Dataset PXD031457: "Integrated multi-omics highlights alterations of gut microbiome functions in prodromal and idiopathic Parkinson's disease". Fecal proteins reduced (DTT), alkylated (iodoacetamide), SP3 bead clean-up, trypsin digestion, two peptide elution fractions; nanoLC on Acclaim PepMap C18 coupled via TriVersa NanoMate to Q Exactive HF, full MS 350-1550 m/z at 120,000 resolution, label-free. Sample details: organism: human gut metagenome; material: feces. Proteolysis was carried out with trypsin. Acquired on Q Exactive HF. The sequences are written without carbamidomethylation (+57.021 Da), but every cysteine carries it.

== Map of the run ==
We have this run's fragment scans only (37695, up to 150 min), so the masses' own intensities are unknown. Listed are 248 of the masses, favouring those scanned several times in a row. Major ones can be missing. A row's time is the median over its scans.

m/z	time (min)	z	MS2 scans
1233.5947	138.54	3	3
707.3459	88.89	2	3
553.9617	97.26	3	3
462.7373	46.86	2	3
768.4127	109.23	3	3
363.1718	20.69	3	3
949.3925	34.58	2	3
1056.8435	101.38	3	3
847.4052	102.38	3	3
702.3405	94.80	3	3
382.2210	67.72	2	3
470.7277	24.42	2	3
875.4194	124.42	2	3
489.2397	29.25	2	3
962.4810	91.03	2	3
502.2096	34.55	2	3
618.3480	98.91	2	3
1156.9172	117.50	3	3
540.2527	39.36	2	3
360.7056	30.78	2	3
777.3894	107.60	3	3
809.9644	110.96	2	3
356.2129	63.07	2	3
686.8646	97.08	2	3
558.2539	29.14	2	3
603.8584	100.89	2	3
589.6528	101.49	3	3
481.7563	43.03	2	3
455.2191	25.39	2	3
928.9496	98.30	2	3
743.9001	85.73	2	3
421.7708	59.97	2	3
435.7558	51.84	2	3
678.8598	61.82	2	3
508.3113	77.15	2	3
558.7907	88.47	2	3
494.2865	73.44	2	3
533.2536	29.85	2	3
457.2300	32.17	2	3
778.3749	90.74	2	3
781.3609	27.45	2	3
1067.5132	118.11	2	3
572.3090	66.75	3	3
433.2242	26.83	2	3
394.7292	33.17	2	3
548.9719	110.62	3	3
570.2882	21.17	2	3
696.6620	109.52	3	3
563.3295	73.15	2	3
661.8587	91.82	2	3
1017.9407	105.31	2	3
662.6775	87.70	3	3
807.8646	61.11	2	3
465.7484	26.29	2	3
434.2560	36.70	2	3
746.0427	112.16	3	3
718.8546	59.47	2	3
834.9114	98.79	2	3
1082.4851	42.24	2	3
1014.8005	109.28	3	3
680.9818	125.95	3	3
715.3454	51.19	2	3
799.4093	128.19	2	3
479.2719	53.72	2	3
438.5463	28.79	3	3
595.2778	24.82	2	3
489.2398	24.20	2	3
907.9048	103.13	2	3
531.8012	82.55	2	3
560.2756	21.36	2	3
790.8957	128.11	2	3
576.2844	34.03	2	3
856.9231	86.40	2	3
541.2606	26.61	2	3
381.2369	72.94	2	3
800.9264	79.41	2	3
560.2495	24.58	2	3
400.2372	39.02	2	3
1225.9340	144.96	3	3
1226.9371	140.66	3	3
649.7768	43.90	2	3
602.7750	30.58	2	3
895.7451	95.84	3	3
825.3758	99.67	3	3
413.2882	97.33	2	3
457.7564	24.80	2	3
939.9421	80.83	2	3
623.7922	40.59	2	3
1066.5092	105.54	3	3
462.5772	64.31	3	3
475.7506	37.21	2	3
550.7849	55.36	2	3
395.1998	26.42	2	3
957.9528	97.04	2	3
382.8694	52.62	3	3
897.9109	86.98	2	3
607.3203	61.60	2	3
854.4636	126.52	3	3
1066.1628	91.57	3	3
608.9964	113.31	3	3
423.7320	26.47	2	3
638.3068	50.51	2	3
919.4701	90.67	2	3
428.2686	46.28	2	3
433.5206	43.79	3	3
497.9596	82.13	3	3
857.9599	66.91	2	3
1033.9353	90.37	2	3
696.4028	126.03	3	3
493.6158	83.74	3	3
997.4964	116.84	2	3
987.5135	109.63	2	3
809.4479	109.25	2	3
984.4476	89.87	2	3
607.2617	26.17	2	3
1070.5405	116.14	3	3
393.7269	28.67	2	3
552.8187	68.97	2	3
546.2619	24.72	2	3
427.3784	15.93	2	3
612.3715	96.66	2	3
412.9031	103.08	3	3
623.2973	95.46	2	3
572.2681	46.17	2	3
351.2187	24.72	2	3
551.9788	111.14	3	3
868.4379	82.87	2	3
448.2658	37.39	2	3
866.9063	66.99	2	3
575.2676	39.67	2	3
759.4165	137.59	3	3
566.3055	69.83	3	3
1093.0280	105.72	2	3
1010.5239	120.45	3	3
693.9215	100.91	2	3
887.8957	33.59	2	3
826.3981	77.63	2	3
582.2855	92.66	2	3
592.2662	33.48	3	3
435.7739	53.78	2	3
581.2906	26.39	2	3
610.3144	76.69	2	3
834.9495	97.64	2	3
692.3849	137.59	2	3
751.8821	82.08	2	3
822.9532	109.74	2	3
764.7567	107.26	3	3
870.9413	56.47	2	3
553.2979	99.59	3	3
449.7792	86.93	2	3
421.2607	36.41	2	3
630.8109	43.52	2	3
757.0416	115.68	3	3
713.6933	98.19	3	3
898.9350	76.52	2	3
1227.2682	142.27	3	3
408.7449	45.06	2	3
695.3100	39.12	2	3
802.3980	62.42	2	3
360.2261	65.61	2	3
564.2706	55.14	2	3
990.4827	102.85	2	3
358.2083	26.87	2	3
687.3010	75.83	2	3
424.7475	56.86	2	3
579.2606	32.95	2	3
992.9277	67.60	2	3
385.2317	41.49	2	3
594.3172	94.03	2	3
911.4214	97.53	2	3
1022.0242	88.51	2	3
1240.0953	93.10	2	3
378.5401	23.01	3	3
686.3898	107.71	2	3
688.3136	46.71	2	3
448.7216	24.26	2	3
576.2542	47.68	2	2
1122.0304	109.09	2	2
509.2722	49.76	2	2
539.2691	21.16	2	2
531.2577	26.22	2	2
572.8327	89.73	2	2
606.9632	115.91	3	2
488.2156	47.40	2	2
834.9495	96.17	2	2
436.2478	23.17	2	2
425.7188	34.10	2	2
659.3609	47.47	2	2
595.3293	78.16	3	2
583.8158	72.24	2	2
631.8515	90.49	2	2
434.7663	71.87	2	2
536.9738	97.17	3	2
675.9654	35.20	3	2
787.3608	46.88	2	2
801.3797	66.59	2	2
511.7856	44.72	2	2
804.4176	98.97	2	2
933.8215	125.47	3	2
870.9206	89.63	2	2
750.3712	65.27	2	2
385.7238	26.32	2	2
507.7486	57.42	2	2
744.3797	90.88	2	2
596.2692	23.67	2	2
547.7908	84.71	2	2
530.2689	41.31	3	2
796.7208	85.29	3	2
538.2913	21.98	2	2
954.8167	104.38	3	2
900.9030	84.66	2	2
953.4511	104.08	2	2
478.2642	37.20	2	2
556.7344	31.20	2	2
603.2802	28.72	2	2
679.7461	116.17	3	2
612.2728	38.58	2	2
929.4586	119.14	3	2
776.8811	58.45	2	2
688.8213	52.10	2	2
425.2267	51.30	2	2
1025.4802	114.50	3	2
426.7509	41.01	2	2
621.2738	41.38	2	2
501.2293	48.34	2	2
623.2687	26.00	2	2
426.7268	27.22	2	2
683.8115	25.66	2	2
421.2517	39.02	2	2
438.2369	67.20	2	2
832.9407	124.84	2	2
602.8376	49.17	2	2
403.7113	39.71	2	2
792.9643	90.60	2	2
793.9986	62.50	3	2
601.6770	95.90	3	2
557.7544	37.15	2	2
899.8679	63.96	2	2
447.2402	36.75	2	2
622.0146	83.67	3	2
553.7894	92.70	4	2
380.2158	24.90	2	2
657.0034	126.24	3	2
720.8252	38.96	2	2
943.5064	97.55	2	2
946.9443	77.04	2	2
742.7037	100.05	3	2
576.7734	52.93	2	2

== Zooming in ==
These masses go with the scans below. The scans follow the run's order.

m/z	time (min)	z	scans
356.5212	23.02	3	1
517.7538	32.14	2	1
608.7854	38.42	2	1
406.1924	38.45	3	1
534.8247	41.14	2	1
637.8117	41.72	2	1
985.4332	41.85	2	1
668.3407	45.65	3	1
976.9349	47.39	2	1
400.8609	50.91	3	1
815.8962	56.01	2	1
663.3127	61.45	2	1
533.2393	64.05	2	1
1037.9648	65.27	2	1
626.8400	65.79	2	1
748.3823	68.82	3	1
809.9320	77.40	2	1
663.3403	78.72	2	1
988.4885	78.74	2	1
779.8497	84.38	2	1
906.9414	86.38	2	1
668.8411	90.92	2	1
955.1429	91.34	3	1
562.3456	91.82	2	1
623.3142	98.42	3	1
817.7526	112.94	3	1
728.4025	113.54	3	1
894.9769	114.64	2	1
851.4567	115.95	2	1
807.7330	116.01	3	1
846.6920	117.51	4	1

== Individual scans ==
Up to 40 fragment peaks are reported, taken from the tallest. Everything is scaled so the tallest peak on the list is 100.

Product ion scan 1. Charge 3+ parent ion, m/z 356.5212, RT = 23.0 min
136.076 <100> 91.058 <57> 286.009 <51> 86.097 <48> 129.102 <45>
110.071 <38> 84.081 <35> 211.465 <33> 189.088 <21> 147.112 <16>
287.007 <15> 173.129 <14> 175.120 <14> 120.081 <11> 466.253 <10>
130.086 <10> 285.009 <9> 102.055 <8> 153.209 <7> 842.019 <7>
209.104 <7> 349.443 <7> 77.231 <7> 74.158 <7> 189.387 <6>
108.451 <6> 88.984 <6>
Top candidate: unassigned

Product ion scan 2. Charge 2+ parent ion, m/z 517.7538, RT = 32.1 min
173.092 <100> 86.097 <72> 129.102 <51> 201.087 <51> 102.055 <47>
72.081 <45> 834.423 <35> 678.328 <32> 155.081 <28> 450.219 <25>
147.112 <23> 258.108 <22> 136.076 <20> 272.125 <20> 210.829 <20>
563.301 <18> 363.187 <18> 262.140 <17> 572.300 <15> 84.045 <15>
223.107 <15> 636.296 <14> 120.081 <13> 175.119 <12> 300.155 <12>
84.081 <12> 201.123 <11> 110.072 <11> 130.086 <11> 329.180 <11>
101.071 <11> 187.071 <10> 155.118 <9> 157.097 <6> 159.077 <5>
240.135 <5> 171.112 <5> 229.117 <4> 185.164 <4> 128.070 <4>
Top candidate: AEGVDLSTDK 99%
Ions assigned:
173.092  a2
86.097  imm L/I
129.102  y1-18
201.087  b2
102.055  imm E
72.081  imm V
834.423  y8
678.328  y6
450.219  y4
147.112  y1
258.108  b3
272.125  internal GVD
563.301  y5
363.187  y3
262.140  y2
84.045  imm E-18
84.081  imm K-17
201.123  internal LS
130.086  y1-17
187.071  internal EG
157.097  internal GV
159.077  internal EG-28
229.117  internal DL

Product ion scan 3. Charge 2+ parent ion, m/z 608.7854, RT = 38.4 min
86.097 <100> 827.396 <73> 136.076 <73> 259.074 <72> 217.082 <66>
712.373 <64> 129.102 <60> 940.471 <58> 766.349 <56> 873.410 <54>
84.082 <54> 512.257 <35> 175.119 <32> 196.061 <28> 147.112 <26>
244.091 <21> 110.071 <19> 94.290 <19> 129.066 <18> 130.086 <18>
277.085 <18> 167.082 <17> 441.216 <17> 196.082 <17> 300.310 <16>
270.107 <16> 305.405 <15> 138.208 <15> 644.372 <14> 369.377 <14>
Top candidate: EM(+15.99)IDSLAHER 99%
Ions assigned:
86.097  imm L/I
827.396  y7
259.074  b2-18
712.373  y6
940.471  y8
512.257  y4
175.119  y1
110.071  imm H
277.085  b2
441.216  y3

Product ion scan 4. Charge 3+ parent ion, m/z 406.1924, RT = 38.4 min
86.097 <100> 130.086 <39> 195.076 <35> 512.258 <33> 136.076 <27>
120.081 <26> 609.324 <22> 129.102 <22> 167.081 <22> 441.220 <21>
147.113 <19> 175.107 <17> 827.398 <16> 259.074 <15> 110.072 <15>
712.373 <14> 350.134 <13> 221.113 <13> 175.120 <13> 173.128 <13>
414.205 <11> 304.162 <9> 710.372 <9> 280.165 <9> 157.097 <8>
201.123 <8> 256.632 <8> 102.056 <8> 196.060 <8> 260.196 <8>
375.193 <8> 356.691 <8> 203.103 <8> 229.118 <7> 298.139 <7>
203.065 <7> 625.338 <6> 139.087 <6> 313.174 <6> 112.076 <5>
Same neutral mass as scan 3, in a different charge state and at about the same time. The peaks in common include that scan's y1, y3, y4, y6 and y7.
Top candidate: EM(+15.99)IDSLAHER 99%
Ions assigned:
86.097  imm L/I
512.258  y4
441.220  y3
827.398  y7
259.074  b2-18
110.072  imm H
712.373  y6
221.113  y3^2
175.120  y1
173.128  internal SL-28
414.205  y7^2
304.162  y2
201.123  internal SL
256.632  y4^2
102.056  a1
356.691  y6^2
229.118  internal ID
203.065  internal DS
625.338  y5
313.174  y5^2

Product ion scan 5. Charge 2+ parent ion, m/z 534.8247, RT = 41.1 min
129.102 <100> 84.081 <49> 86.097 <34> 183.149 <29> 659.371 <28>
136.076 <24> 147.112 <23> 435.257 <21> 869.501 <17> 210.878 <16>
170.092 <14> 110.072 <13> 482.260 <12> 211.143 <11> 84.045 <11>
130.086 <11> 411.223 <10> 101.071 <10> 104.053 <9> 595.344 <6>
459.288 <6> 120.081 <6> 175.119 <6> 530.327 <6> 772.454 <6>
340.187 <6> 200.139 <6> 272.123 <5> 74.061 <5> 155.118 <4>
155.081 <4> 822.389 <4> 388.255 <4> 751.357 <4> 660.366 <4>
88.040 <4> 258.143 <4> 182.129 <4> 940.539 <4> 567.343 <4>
Top candidate: KAPIEAALQK 99%
Ions assigned:
129.102  y1-18
84.081  imm K-17
86.097  imm L/I
659.371  y6
147.112  y1
435.257  y8^2
869.501  y8
482.260  internal PIEAA
84.045  imm E-18
130.086  y1-17
411.223  internal APIE
101.071  imm Q
595.344  internal PIEAAL
459.288  y4
530.327  y5
772.454  y7
340.187  internal PIE
200.139  b2
272.123  internal EAA
388.255  y3
258.143  y2-17
182.129  b2-18
940.539  y9

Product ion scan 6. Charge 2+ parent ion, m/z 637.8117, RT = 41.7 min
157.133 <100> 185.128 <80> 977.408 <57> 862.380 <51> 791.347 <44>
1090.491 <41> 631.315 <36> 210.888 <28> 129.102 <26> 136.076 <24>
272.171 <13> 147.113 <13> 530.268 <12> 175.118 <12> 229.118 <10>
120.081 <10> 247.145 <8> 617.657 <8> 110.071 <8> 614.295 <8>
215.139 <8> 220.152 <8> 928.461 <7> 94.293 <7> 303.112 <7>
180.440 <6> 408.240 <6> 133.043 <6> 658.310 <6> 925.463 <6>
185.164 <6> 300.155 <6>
Top candidate: AILDACTGSNPR 99%
Ions assigned:
157.133  a2
185.128  b2
977.408  y9
862.380  y8
791.347  y7
1090.491  y10
631.315  y6
272.171  y2
530.268  y5
175.118  y1
229.118  internal LD
133.043  imm C(cam)
300.155  internal LDA

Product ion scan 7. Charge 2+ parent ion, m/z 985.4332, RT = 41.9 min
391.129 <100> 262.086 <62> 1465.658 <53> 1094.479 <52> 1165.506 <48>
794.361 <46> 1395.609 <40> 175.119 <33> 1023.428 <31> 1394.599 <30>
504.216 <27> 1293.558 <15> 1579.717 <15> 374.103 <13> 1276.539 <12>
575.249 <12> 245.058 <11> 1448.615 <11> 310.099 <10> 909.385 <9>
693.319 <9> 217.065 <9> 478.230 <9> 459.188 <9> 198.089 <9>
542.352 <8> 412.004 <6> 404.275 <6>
Top candidate: M(+15.99)NELATQSANDTNTTADR as its M+1 isotope 90%
Ions assigned:
391.129  b3
262.086  b2
1465.658  y14
1165.506  y11
1395.609  y13+i
175.119  y1
1394.599  y13
504.216  b4
1293.558  y12
374.103  b3-17
1276.539  y12-17
575.249  b5
245.058  b2-17
1448.615  y14-17
198.089  b2-64

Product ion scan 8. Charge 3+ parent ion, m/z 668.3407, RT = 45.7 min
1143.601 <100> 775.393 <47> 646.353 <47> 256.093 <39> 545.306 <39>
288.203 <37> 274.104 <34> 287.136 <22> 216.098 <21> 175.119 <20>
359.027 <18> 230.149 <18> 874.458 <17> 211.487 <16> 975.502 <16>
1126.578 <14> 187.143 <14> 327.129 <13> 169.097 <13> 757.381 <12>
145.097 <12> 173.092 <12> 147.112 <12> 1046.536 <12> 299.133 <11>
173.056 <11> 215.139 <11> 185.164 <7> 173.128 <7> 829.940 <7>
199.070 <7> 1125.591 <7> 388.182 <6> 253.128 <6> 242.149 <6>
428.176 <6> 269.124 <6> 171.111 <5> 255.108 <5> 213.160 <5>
Top candidate: GN(+0.98)TATNATKPATLETGAEVR 90%
Ions assigned:
1143.601  y11
256.093  b3-18
274.104  b3
287.136  internal ATN
216.098  internal TN
175.119  y1
230.149  internal TK
874.458  y8
975.502  y9
1126.578  y11-17
187.143  internal TL-28
327.129  b4-18
169.097  internal PA
145.097  internal TA-28
173.092  internal TA
1046.536  y10
173.056  b2
215.139  internal TL
829.940  y16^2
1125.591  y11-18
388.182  internal TATN
428.176  b5-18
269.124  internal ATN-18

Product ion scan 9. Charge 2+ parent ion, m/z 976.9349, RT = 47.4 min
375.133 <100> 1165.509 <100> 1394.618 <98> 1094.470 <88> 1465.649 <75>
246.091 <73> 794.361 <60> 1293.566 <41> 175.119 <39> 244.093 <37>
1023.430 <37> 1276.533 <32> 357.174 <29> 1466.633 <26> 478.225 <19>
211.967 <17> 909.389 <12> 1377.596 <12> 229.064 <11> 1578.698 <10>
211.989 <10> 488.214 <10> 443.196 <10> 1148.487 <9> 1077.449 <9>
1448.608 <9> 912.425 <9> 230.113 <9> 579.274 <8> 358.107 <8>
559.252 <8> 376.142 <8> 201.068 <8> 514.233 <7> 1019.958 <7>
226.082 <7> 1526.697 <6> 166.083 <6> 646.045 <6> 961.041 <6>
Top candidate: MNELATQSANDTNTTADR 75%; or MNELATQASNDTNTTADR 10%
Two adjacent residues could be the other way round.
Ions assigned under the best match:
375.133  b3
1165.509  y11
1394.618  y13
1465.649  y14
246.091  b2
1293.566  y12
175.119  y1
244.093  internal NE
1276.533  b12
357.174  internal NEL
1377.596  y13-17
229.064  b2-17
488.214  b4
1148.487  y11-17
1448.608  y14-17
230.113  internal TQ
358.107  b3-17
559.252  b5
226.082  internal NE-18

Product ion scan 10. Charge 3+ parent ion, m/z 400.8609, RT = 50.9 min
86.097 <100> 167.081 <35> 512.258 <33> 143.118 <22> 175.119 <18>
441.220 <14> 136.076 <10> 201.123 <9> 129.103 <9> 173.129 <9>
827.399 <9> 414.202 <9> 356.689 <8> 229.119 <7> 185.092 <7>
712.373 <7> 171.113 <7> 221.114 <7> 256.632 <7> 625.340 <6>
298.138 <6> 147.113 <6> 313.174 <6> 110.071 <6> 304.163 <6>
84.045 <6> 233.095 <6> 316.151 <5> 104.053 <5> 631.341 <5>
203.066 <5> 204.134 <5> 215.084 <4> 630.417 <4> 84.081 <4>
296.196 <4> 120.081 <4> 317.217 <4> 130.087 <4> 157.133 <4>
Against scan 4, this peptide measures about 15.99 Da lighter. The peaks in common include scan 4's y4, y4^2, y5, y5^2, y6, y6^2, y7 and y7^2.
Top candidate: EMIDSLAHER 99%
Ions assigned:
86.097  imm L/I
512.258  y4
175.119  y1
441.220  y3
201.123  internal SL
173.129  internal SL-28
827.399  y7
414.202  y7^2
356.689  y6^2
229.119  internal ID
712.373  y6
221.114  y3^2
256.632  y4^2
625.340  y5
298.138  internal IDS-18
313.174  y5^2
110.071  imm H
304.163  y2
84.045  imm E-18
233.095  a2
316.151  internal IDS
104.053  imm M
203.066  internal DS

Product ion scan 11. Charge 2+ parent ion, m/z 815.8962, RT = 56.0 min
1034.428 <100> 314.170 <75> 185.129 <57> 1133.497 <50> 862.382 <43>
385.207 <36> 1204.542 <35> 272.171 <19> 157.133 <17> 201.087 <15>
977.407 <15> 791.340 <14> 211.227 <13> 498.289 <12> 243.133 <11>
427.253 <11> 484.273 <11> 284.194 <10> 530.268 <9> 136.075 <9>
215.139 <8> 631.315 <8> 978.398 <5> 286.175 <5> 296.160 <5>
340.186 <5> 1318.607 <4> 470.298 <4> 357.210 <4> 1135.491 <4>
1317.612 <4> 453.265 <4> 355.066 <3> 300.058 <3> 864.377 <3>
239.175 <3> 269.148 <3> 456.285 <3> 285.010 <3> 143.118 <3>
Top candidate: IAELAVGDACTGSNPR 99%
Ions assigned:
1034.428  y10
314.170  b3
185.129  b2
1133.497  y11
862.382  y8
385.207  internal AELA
1204.542  y12
272.171  y2
157.133  a2
201.087  internal AE
977.407  y9
791.340  y7
498.289  b5
243.133  internal EL
427.253  b4
284.194  internal LAV
530.268  y5
215.139  internal EL-28
631.315  y6
286.175  a3
296.160  b3-18
1318.607  y13+i
470.298  a5
1317.612  y13

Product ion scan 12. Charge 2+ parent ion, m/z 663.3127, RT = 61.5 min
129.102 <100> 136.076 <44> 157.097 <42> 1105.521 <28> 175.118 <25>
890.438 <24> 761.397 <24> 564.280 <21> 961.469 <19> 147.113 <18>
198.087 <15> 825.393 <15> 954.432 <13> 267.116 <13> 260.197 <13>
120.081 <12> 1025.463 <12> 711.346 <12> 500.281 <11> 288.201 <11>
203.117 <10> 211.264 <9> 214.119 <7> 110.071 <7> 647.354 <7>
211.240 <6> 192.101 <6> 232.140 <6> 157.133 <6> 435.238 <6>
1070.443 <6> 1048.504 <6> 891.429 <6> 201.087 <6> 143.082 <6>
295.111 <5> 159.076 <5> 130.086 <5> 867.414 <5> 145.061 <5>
Top candidate: GVGSAENFEM(+15.99)LR 99%
Ions assigned:
129.102  a2
157.097  b2
1105.521  y10-64
175.118  y1
890.438  y7-64
761.397  y6-64
564.280  y4
961.469  y8-64
825.393  y6
954.432  y7
120.081  imm F
1025.463  y8
711.346  y5
500.281  y4-64
288.201  y2
214.119  b3
647.354  y5-64
435.238  y3
1048.504  y9-64
201.087  internal AE
159.076  internal SA
145.061  internal GS

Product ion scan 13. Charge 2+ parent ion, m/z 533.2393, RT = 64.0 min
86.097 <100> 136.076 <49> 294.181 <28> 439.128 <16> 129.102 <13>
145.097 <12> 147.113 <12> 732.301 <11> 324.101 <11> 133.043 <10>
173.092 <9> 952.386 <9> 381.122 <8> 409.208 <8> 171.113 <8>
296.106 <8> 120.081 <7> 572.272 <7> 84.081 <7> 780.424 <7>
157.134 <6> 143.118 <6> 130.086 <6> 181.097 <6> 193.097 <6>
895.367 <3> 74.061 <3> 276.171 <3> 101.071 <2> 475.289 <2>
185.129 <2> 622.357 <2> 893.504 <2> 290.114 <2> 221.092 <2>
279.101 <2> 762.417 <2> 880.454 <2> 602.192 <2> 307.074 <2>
Top candidate: LGYCYDFK 99%
Ions assigned:
86.097  imm L/I
136.076  imm Y
294.181  y2
439.128  internal CYD
129.102  y1-18
147.113  y1
732.301  y5
324.101  internal YC
133.043  imm C(cam)
952.386  y7
381.122  internal GYC
409.208  y3
171.113  b2
296.106  internal YC-28
120.081  imm F
572.272  y4
84.081  imm K-17
143.118  a2
130.086  y1-17
193.097  internal GY-28
895.367  y6
276.171  y2-18
221.092  internal GY
602.192  internal YCYD

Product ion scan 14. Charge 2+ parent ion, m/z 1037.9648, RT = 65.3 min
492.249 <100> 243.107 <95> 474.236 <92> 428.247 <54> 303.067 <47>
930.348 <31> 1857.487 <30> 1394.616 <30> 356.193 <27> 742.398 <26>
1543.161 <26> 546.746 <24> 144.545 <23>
Top candidate: AGNLYVEECYANQAPTM(+15.99)K 60%
Ions assigned:
492.249  y4
243.107  b3
474.236  y4-18
356.193  b4

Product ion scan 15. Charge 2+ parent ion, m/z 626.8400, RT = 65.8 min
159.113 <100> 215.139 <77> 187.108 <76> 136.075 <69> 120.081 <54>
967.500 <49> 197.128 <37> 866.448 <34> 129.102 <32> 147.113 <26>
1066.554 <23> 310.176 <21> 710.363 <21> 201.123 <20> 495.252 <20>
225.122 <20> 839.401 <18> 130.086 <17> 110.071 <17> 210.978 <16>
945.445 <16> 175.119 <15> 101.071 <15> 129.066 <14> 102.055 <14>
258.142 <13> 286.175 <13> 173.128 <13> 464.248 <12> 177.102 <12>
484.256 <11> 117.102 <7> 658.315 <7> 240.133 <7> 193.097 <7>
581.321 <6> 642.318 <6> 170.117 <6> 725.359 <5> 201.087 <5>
Top candidate: SVVTGVEMFRK 99%
Ions assigned:
159.113  a2
187.108  b2
120.081  imm F
967.500  y8
866.448  y7
129.102  y1-18
147.113  y1
710.363  y5
201.123  internal VT
130.086  y1-17
102.055  imm E
258.142  internal VTG
286.175  b3
173.128  internal VT-28
484.256  y8^2
240.133  internal VTG-18
581.321  y4

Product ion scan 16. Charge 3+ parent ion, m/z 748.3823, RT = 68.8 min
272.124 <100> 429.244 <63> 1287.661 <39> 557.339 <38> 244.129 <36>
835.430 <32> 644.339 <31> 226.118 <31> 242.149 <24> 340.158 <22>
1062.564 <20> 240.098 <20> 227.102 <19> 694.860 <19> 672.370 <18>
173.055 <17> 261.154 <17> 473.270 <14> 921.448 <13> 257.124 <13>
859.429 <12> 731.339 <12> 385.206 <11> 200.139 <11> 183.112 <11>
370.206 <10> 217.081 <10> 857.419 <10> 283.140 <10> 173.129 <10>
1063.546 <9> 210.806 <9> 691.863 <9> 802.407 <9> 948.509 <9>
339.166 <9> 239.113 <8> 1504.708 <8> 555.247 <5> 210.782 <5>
Top candidate: DGVIQQVDTPQNLYDKPANK 99%
Ions assigned:
272.124  b3
429.244  y4
1287.661  y11
557.339  y5
244.129  a3
835.430  y7
644.339  y11^2
226.118  internal PQ
242.149  internal IQ
340.158  internal PQN
1062.564  y9
694.860  y12^2
672.370  y6
173.055  b2
261.154  y2
921.448  y16-17^2
257.124  internal QQ
731.339  internal PQNLYD
385.206  b4
370.206  internal IQQ
217.081  internal DT
857.419  y15-17^2
283.140  internal PAN
948.509  y8

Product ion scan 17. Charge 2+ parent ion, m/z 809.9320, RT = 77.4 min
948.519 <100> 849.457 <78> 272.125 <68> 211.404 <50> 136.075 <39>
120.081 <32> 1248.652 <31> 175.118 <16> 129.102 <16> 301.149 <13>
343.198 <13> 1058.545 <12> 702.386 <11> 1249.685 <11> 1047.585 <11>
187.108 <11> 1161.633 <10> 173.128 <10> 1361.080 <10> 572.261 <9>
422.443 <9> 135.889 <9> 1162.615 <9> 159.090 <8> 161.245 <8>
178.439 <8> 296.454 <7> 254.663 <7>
Top candidate: VGDVSNVVFTNGAIAR 99%
Ions assigned:
948.519  y9
849.457  y8
272.125  b3
120.081  imm F
1248.652  y12
175.118  y1
129.102  a2
301.149  internal VSN
702.386  y7
1047.585  y10
187.108  internal VS
1161.633  y11
572.261  b6

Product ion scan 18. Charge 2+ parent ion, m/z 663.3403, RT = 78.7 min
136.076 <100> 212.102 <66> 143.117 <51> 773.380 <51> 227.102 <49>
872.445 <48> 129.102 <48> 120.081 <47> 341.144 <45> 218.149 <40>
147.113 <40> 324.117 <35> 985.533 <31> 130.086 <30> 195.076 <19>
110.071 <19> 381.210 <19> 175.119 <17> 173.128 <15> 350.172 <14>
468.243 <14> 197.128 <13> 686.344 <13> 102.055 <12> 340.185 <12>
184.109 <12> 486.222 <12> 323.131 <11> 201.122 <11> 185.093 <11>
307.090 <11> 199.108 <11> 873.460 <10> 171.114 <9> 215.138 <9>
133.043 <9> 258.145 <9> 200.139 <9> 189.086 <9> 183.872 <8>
Top candidate: NPEIVSAFSYAK 99%
Ions assigned:
136.076  imm Y
212.102  b2
773.380  y7
227.102  internal PE
872.445  y8
129.102  y1-18
120.081  imm F
341.144  b3
218.149  y2
147.113  y1
324.117  b3-17
985.533  y9
130.086  y1-17
195.076  b2-17
381.210  y3
468.243  y4
686.344  y6
102.055  imm E
340.185  internal PEI
184.109  a2
323.131  b3-18
201.122  y2-17
199.108  internal PE-28
258.145  internal VSA
200.139  y2-18

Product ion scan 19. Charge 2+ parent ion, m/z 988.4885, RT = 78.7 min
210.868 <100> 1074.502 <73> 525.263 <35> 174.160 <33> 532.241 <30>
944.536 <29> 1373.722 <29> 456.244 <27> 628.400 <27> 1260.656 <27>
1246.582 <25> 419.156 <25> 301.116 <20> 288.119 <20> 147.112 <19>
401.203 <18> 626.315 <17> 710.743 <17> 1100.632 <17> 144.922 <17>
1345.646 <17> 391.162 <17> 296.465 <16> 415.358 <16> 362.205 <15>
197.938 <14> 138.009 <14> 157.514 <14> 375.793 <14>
Top candidate: LTDAMVVVSPSSYTYTGGK 90%
Ions assigned:
525.263  y5
532.241  b5
1246.582  y12
419.156  internal TDAM
288.119  internal TDA
147.112  y1
401.203  b4
626.315  y6
1345.646  y13
362.205  y4

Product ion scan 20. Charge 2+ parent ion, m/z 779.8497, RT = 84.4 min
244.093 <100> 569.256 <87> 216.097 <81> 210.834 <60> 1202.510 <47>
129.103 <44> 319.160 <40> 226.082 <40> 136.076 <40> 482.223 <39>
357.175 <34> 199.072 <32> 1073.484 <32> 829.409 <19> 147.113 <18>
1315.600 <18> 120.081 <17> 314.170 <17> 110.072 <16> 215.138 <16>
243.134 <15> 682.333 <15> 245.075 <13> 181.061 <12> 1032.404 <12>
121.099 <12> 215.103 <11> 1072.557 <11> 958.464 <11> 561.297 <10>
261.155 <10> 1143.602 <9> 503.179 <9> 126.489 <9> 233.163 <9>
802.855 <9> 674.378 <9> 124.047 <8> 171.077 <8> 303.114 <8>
Top candidate: NELEDEFISYGDK 99%
Ions assigned:
244.093  b2
569.256  y5
216.097  a2
1202.510  y10
129.103  y1-18
319.160  y3
226.082  b2-18
136.076  imm Y
482.223  y4
357.175  b3
1073.484  y9
829.409  y7
147.113  y1
1315.600  y11
120.081  imm F
215.138  internal EL-28
243.134  internal EL
682.333  y6
245.075  internal ED
958.464  y8

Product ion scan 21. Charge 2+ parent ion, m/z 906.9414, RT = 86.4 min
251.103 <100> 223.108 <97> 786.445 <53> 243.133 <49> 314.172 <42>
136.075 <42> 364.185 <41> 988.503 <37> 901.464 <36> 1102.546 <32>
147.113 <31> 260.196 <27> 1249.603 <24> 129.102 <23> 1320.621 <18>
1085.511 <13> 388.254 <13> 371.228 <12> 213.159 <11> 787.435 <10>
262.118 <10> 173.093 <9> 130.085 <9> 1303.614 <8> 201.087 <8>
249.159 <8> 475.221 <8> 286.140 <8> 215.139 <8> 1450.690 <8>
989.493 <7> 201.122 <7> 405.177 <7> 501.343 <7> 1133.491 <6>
Top candidate: SYLEAFNSN(+0.98)GNNLQLK 95%
Ions assigned:
251.103  b2
223.108  a2
786.445  y7
243.133  internal LE
314.172  internal LEA
136.075  imm Y
364.185  b3
988.503  y9
901.464  y8
1102.546  y10
147.113  y1
260.196  y2
1249.603  y11
129.102  y1-18
1085.511  y10-17
388.254  y3
371.228  y3-17
262.118  internal FN
173.093  internal EA-28
130.085  y1-17
1303.614  y12-17
201.087  internal EA
475.221  b4-18
215.139  internal LE-28
501.343  y4

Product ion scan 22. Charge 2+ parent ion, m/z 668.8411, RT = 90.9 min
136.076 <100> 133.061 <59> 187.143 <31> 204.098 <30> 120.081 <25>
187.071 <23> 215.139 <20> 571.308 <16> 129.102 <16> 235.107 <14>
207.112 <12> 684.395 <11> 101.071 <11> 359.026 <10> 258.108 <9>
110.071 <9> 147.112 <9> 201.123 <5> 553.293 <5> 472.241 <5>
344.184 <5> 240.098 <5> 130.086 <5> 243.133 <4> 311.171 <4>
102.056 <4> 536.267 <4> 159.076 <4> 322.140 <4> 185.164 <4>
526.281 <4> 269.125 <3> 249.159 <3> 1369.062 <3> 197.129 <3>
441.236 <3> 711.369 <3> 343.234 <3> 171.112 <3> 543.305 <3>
Top candidate: TLEQVIQSAYAN 99%
Ions assigned:
136.076  imm Y
133.061  y1
187.143  a2
204.098  y2
187.071  y2-17
215.139  b2
571.308  b5
235.107  internal AY
207.112  internal AY-28
684.395  b6
101.071  imm Q
258.108  internal EQ
553.293  b5-18
472.241  b4
344.184  b3
240.098  internal EQ-18
243.133  internal LE
102.056  imm E
159.076  internal SA
322.140  internal SAY
197.129  b2-18

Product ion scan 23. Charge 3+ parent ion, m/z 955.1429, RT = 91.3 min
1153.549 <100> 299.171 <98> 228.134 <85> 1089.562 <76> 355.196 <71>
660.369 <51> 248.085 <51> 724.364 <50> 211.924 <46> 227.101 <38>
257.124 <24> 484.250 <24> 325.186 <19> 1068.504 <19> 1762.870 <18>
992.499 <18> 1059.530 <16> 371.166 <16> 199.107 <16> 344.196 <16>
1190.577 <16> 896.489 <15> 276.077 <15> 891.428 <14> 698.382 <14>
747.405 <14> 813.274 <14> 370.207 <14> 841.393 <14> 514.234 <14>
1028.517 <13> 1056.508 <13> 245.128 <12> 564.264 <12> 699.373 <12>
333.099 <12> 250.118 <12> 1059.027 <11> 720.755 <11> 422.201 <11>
Top candidate: INAANPTPEKPFVLGCPTGSSPLGM(+15.99)YK as its M+1 isotope 90%
Ions assigned:
1153.549  y11
299.171  b3
228.134  b2
1089.562  y11-64
355.196  internal PEK
660.369  y6-64
724.364  y6
257.124  internal NAA
484.250  b5
1762.870  y17-64
992.499  y10-64
371.166  internal NAAN
344.196  internal PFV
891.428  b9-17
698.382  internal PEKPFV
747.405  y7-64
370.207  b4
514.234  y4
1056.508  y10

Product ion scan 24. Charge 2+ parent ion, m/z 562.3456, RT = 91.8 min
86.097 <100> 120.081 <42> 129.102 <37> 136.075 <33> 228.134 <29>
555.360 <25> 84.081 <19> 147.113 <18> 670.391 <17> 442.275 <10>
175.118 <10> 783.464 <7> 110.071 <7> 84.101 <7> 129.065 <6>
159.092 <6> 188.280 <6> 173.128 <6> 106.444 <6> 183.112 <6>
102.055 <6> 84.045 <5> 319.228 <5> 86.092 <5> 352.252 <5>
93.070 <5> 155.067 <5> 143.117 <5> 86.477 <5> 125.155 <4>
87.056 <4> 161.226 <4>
Top candidate: GAVLLDIPAVR 95%
Ions assigned:
86.097  imm L/I
228.134  b3
555.360  y5
670.391  y6
442.275  y4
175.118  y1
783.464  y7
129.065  b2

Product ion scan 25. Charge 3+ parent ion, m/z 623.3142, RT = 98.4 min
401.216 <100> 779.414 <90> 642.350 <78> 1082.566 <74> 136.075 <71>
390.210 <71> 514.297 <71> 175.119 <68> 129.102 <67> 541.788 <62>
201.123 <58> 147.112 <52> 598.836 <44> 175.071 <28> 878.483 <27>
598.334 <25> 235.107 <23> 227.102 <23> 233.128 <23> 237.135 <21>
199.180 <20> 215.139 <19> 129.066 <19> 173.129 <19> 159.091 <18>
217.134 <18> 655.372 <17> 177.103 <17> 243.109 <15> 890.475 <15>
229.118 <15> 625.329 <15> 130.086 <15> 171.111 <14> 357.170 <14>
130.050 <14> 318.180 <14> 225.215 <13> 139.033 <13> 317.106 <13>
Top candidate: DSNQDLLGFVHQIPER 99%
Ions assigned:
401.216  y3
779.414  y6
642.350  y5
1082.566  y9
390.210  y6^2
514.297  y4
175.119  y1
541.788  y9^2
201.123  internal DL-28
175.071  a2
878.483  y7
598.334  y10^2
227.102  internal PE
237.135  internal VH
243.109  internal NQ
229.118  internal DL
625.329  y5-17
171.111  internal LG
318.180  internal LGF
317.106  b3

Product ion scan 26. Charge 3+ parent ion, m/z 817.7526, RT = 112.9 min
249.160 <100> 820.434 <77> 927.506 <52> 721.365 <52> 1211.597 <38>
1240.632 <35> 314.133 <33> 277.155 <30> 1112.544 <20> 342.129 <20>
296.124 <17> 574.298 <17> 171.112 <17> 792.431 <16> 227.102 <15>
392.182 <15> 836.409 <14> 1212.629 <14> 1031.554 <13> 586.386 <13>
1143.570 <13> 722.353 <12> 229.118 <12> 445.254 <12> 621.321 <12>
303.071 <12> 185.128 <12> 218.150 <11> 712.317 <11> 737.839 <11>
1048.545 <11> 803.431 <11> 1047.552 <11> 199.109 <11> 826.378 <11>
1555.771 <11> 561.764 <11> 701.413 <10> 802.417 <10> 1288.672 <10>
Top candidate: YLDPPLHEFVPTDPEDIAALAK 90%
Ions assigned:
249.160  a2
927.506  y9
721.365  internal PPLHEF
1211.597  b10
1240.632  y12
314.133  internal PTD
277.155  b2
1112.544  b9
342.129  internal DPE
296.124  internal PTD-18
574.298  internal PPLHE
227.102  internal PE
392.182  b3
836.409  b7
586.386  y6
1143.570  y11
229.118  internal LD
445.254  internal PPLH
185.128  internal IA
218.150  y2
701.413  y7

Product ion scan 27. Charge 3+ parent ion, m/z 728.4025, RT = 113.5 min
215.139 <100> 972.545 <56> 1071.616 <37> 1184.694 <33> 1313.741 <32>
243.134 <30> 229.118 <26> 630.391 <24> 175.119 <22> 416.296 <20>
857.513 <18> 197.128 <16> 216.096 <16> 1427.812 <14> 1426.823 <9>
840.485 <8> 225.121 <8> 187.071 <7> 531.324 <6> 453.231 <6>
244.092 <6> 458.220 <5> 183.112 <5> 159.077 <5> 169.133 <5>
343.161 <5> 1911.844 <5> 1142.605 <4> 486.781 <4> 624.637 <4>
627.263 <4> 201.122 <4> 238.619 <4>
Top candidate: EIIDASQLELVDQVVDIKR 99%
Ions assigned:
215.139  a2
972.545  y8
1071.616  y9
1184.694  y10
1313.741  y11
243.134  b2
229.118  internal ID
630.391  y5
175.119  y1
416.296  y3
857.513  y7
216.096  internal SQ
1426.823  y12
840.485  y7-17
225.121  b2-18
187.071  internal DA
531.324  y4
453.231  b4-18
244.092  internal DQ
458.220  internal SQLE
159.077  internal AS
343.161  internal VDQ
486.781  y8^2
201.122  internal ID-28

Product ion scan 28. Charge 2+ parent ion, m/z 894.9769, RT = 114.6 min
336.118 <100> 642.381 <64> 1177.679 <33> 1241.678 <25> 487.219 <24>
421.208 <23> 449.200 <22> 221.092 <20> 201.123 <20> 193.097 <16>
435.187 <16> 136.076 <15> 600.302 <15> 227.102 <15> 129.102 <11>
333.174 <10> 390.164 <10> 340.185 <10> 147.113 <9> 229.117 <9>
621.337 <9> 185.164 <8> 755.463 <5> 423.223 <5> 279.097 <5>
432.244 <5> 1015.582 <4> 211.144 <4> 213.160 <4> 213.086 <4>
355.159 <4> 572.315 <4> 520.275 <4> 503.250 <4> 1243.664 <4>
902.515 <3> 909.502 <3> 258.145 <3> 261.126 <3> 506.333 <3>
Top candidate: GYDIVPEIM(+15.99)IPLVGEK 99%
Ions assigned:
336.118  b3
642.381  y6
1177.679  y11-64
1241.678  y11
487.219  internal PEIM(+15.99)
421.208  a4
449.200  b4
221.092  b2
201.123  internal DI-28
193.097  a2
136.076  imm Y
600.302  internal PEIM(+15.99)I
227.102  internal PE
129.102  y1-18
333.174  y3
340.185  internal PEI
147.113  y1
229.117  internal DI
621.337  y11^2
185.164  internal IV-28
755.463  y7
279.097  internal YD
432.244  y4
1015.582  y9
211.144  internal IP
213.160  internal IV
503.250  internal EIM(+15.99)I
258.145  y2-18
261.126  internal IM(+15.99)

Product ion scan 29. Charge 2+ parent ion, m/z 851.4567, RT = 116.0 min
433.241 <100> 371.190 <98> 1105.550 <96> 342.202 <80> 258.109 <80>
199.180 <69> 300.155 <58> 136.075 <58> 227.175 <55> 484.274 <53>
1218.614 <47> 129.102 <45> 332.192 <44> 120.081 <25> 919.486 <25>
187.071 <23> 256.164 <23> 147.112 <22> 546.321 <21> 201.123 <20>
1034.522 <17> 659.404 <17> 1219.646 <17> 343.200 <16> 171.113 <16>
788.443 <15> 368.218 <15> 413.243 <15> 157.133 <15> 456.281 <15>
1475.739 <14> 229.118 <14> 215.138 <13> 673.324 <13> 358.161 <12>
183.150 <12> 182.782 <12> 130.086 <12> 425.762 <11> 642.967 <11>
Top candidate: LLDAAIADMELITGQK 99%
Ions assigned:
433.241  y4
371.190  internal LDAA
1105.550  y10
342.202  b3
258.109  internal DAA
199.180  a2
300.155  internal LDA
227.175  b2
484.274  b5
129.102  y1-18
332.192  y3
919.486  y8
187.071  internal DA
256.164  internal AAI
147.112  y1
546.321  y5
201.123  internal LD-28
1034.522  y9
659.404  y6
788.443  y7
413.243  b4
456.281  a5
1475.739  y14
229.118  internal LD
215.138  internal IT
130.086  y1-17

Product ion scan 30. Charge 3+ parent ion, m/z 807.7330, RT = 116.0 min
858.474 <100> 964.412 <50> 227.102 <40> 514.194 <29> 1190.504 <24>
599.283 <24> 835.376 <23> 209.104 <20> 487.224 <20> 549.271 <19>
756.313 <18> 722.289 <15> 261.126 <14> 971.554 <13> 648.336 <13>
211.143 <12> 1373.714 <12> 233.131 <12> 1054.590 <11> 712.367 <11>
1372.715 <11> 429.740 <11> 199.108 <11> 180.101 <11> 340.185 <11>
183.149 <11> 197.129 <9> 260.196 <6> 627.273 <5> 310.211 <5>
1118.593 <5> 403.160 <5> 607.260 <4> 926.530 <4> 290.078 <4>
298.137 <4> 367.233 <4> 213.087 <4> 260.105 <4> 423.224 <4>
Top candidate: AHPDWDIEPEIM(+15.99)IPLVCEIK 99%
Ions assigned:
858.474  y7
964.412  b8
227.102  internal EP
514.194  internal PDWD
1190.504  b10
599.283  internal PLVCE
835.376  b7
209.104  b2
487.224  internal PEIM(+15.99)
549.271  y4
756.313  internal PDWDIE
722.289  b6
261.126  internal IM(+15.99)
971.554  y8
648.336  y5
211.143  internal IP
233.131  internal IM(+15.99)-28
1054.590  y9-64
712.367  internal PLVCEI
429.740  y7^2
199.108  internal EP-28
340.185  internal IEP
183.149  internal IP-28
260.196  y2
627.273  internal PDWDI
310.211  internal PLV
1118.593  y9
403.160  internal CEI
607.260  b5
290.078  internal CE
213.087  internal PD
260.105  internal VC

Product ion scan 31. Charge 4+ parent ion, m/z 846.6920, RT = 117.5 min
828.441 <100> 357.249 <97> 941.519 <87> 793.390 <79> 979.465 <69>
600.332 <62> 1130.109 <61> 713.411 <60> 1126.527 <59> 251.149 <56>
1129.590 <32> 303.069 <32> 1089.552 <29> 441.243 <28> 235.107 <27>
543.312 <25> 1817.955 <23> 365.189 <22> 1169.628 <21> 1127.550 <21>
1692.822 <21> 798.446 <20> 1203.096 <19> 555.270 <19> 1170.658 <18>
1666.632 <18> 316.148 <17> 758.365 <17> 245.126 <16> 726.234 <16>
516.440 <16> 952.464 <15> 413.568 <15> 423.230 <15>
Top candidate: LHNLNSNWFPAGSKPFIYQEVIDLGGEPIK 90%
Ions assigned:
828.441  y8
357.249  y3
941.519  y9
793.390  b7
979.465  b8
600.332  y6
713.411  y7
1126.527  b9
251.149  b2
1129.590  y21^2
441.243  internal PAGSK
543.312  y5
1817.955  y16
365.189  b3
1169.628  y11
555.270  b15^3
245.126  internal FP

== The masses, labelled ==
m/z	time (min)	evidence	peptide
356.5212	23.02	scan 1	no label
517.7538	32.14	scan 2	AEGVDLSTDK
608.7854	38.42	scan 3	EM(+15.99)IDSLAHER
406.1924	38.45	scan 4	EM(+15.99)IDSLAHER
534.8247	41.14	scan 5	KAPIEAALQK
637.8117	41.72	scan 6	AILDACTGSNPR
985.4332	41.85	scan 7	M(+15.99)NELATQSANDTNTTADR as its M+1 isotope
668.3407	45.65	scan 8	GN(+0.98)TATNATKPATLETGAEVR
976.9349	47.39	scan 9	MNELATQSANDTNTTADR (uncertain)
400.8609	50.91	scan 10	EMIDSLAHER
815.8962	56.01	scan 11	IAELAVGDACTGSNPR
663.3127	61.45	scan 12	GVGSAENFEM(+15.99)LR
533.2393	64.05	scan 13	LGYCYDFK
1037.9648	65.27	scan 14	AGNLYVEECYANQAPTM(+15.99)K (uncertain)
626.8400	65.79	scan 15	SVVTGVEMFRK
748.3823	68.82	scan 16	DGVIQQVDTPQNLYDKPANK
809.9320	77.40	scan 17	VGDVSNVVFTNGAIAR
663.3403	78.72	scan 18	NPEIVSAFSYAK
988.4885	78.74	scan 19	LTDAMVVVSPSSYTYTGGK
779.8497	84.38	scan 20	NELEDEFISYGDK
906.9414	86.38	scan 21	SYLEAFNSN(+0.98)GNNLQLK
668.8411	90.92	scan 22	TLEQVIQSAYAN
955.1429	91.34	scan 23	INAANPTPEKPFVLGCPTGSSPLGM(+15.99)YK as its M+1 isotope
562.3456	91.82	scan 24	GAVLLDIPAVR
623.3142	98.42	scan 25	DSNQDLLGFVHQIPER
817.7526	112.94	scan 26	YLDPPLHEFVPTDPEDIAALAK
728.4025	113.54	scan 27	EIIDASQLELVDQVVDIKR
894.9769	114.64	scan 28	GYDIVPEIM(+15.99)IPLVGEK
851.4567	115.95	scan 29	LLDAAIADMELITGQK
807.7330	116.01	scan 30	AHPDWDIEPEIM(+15.99)IPLVCEIK
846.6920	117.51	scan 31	LHNLNSNWFPAGSKPFIYQEVIDLGGEPIK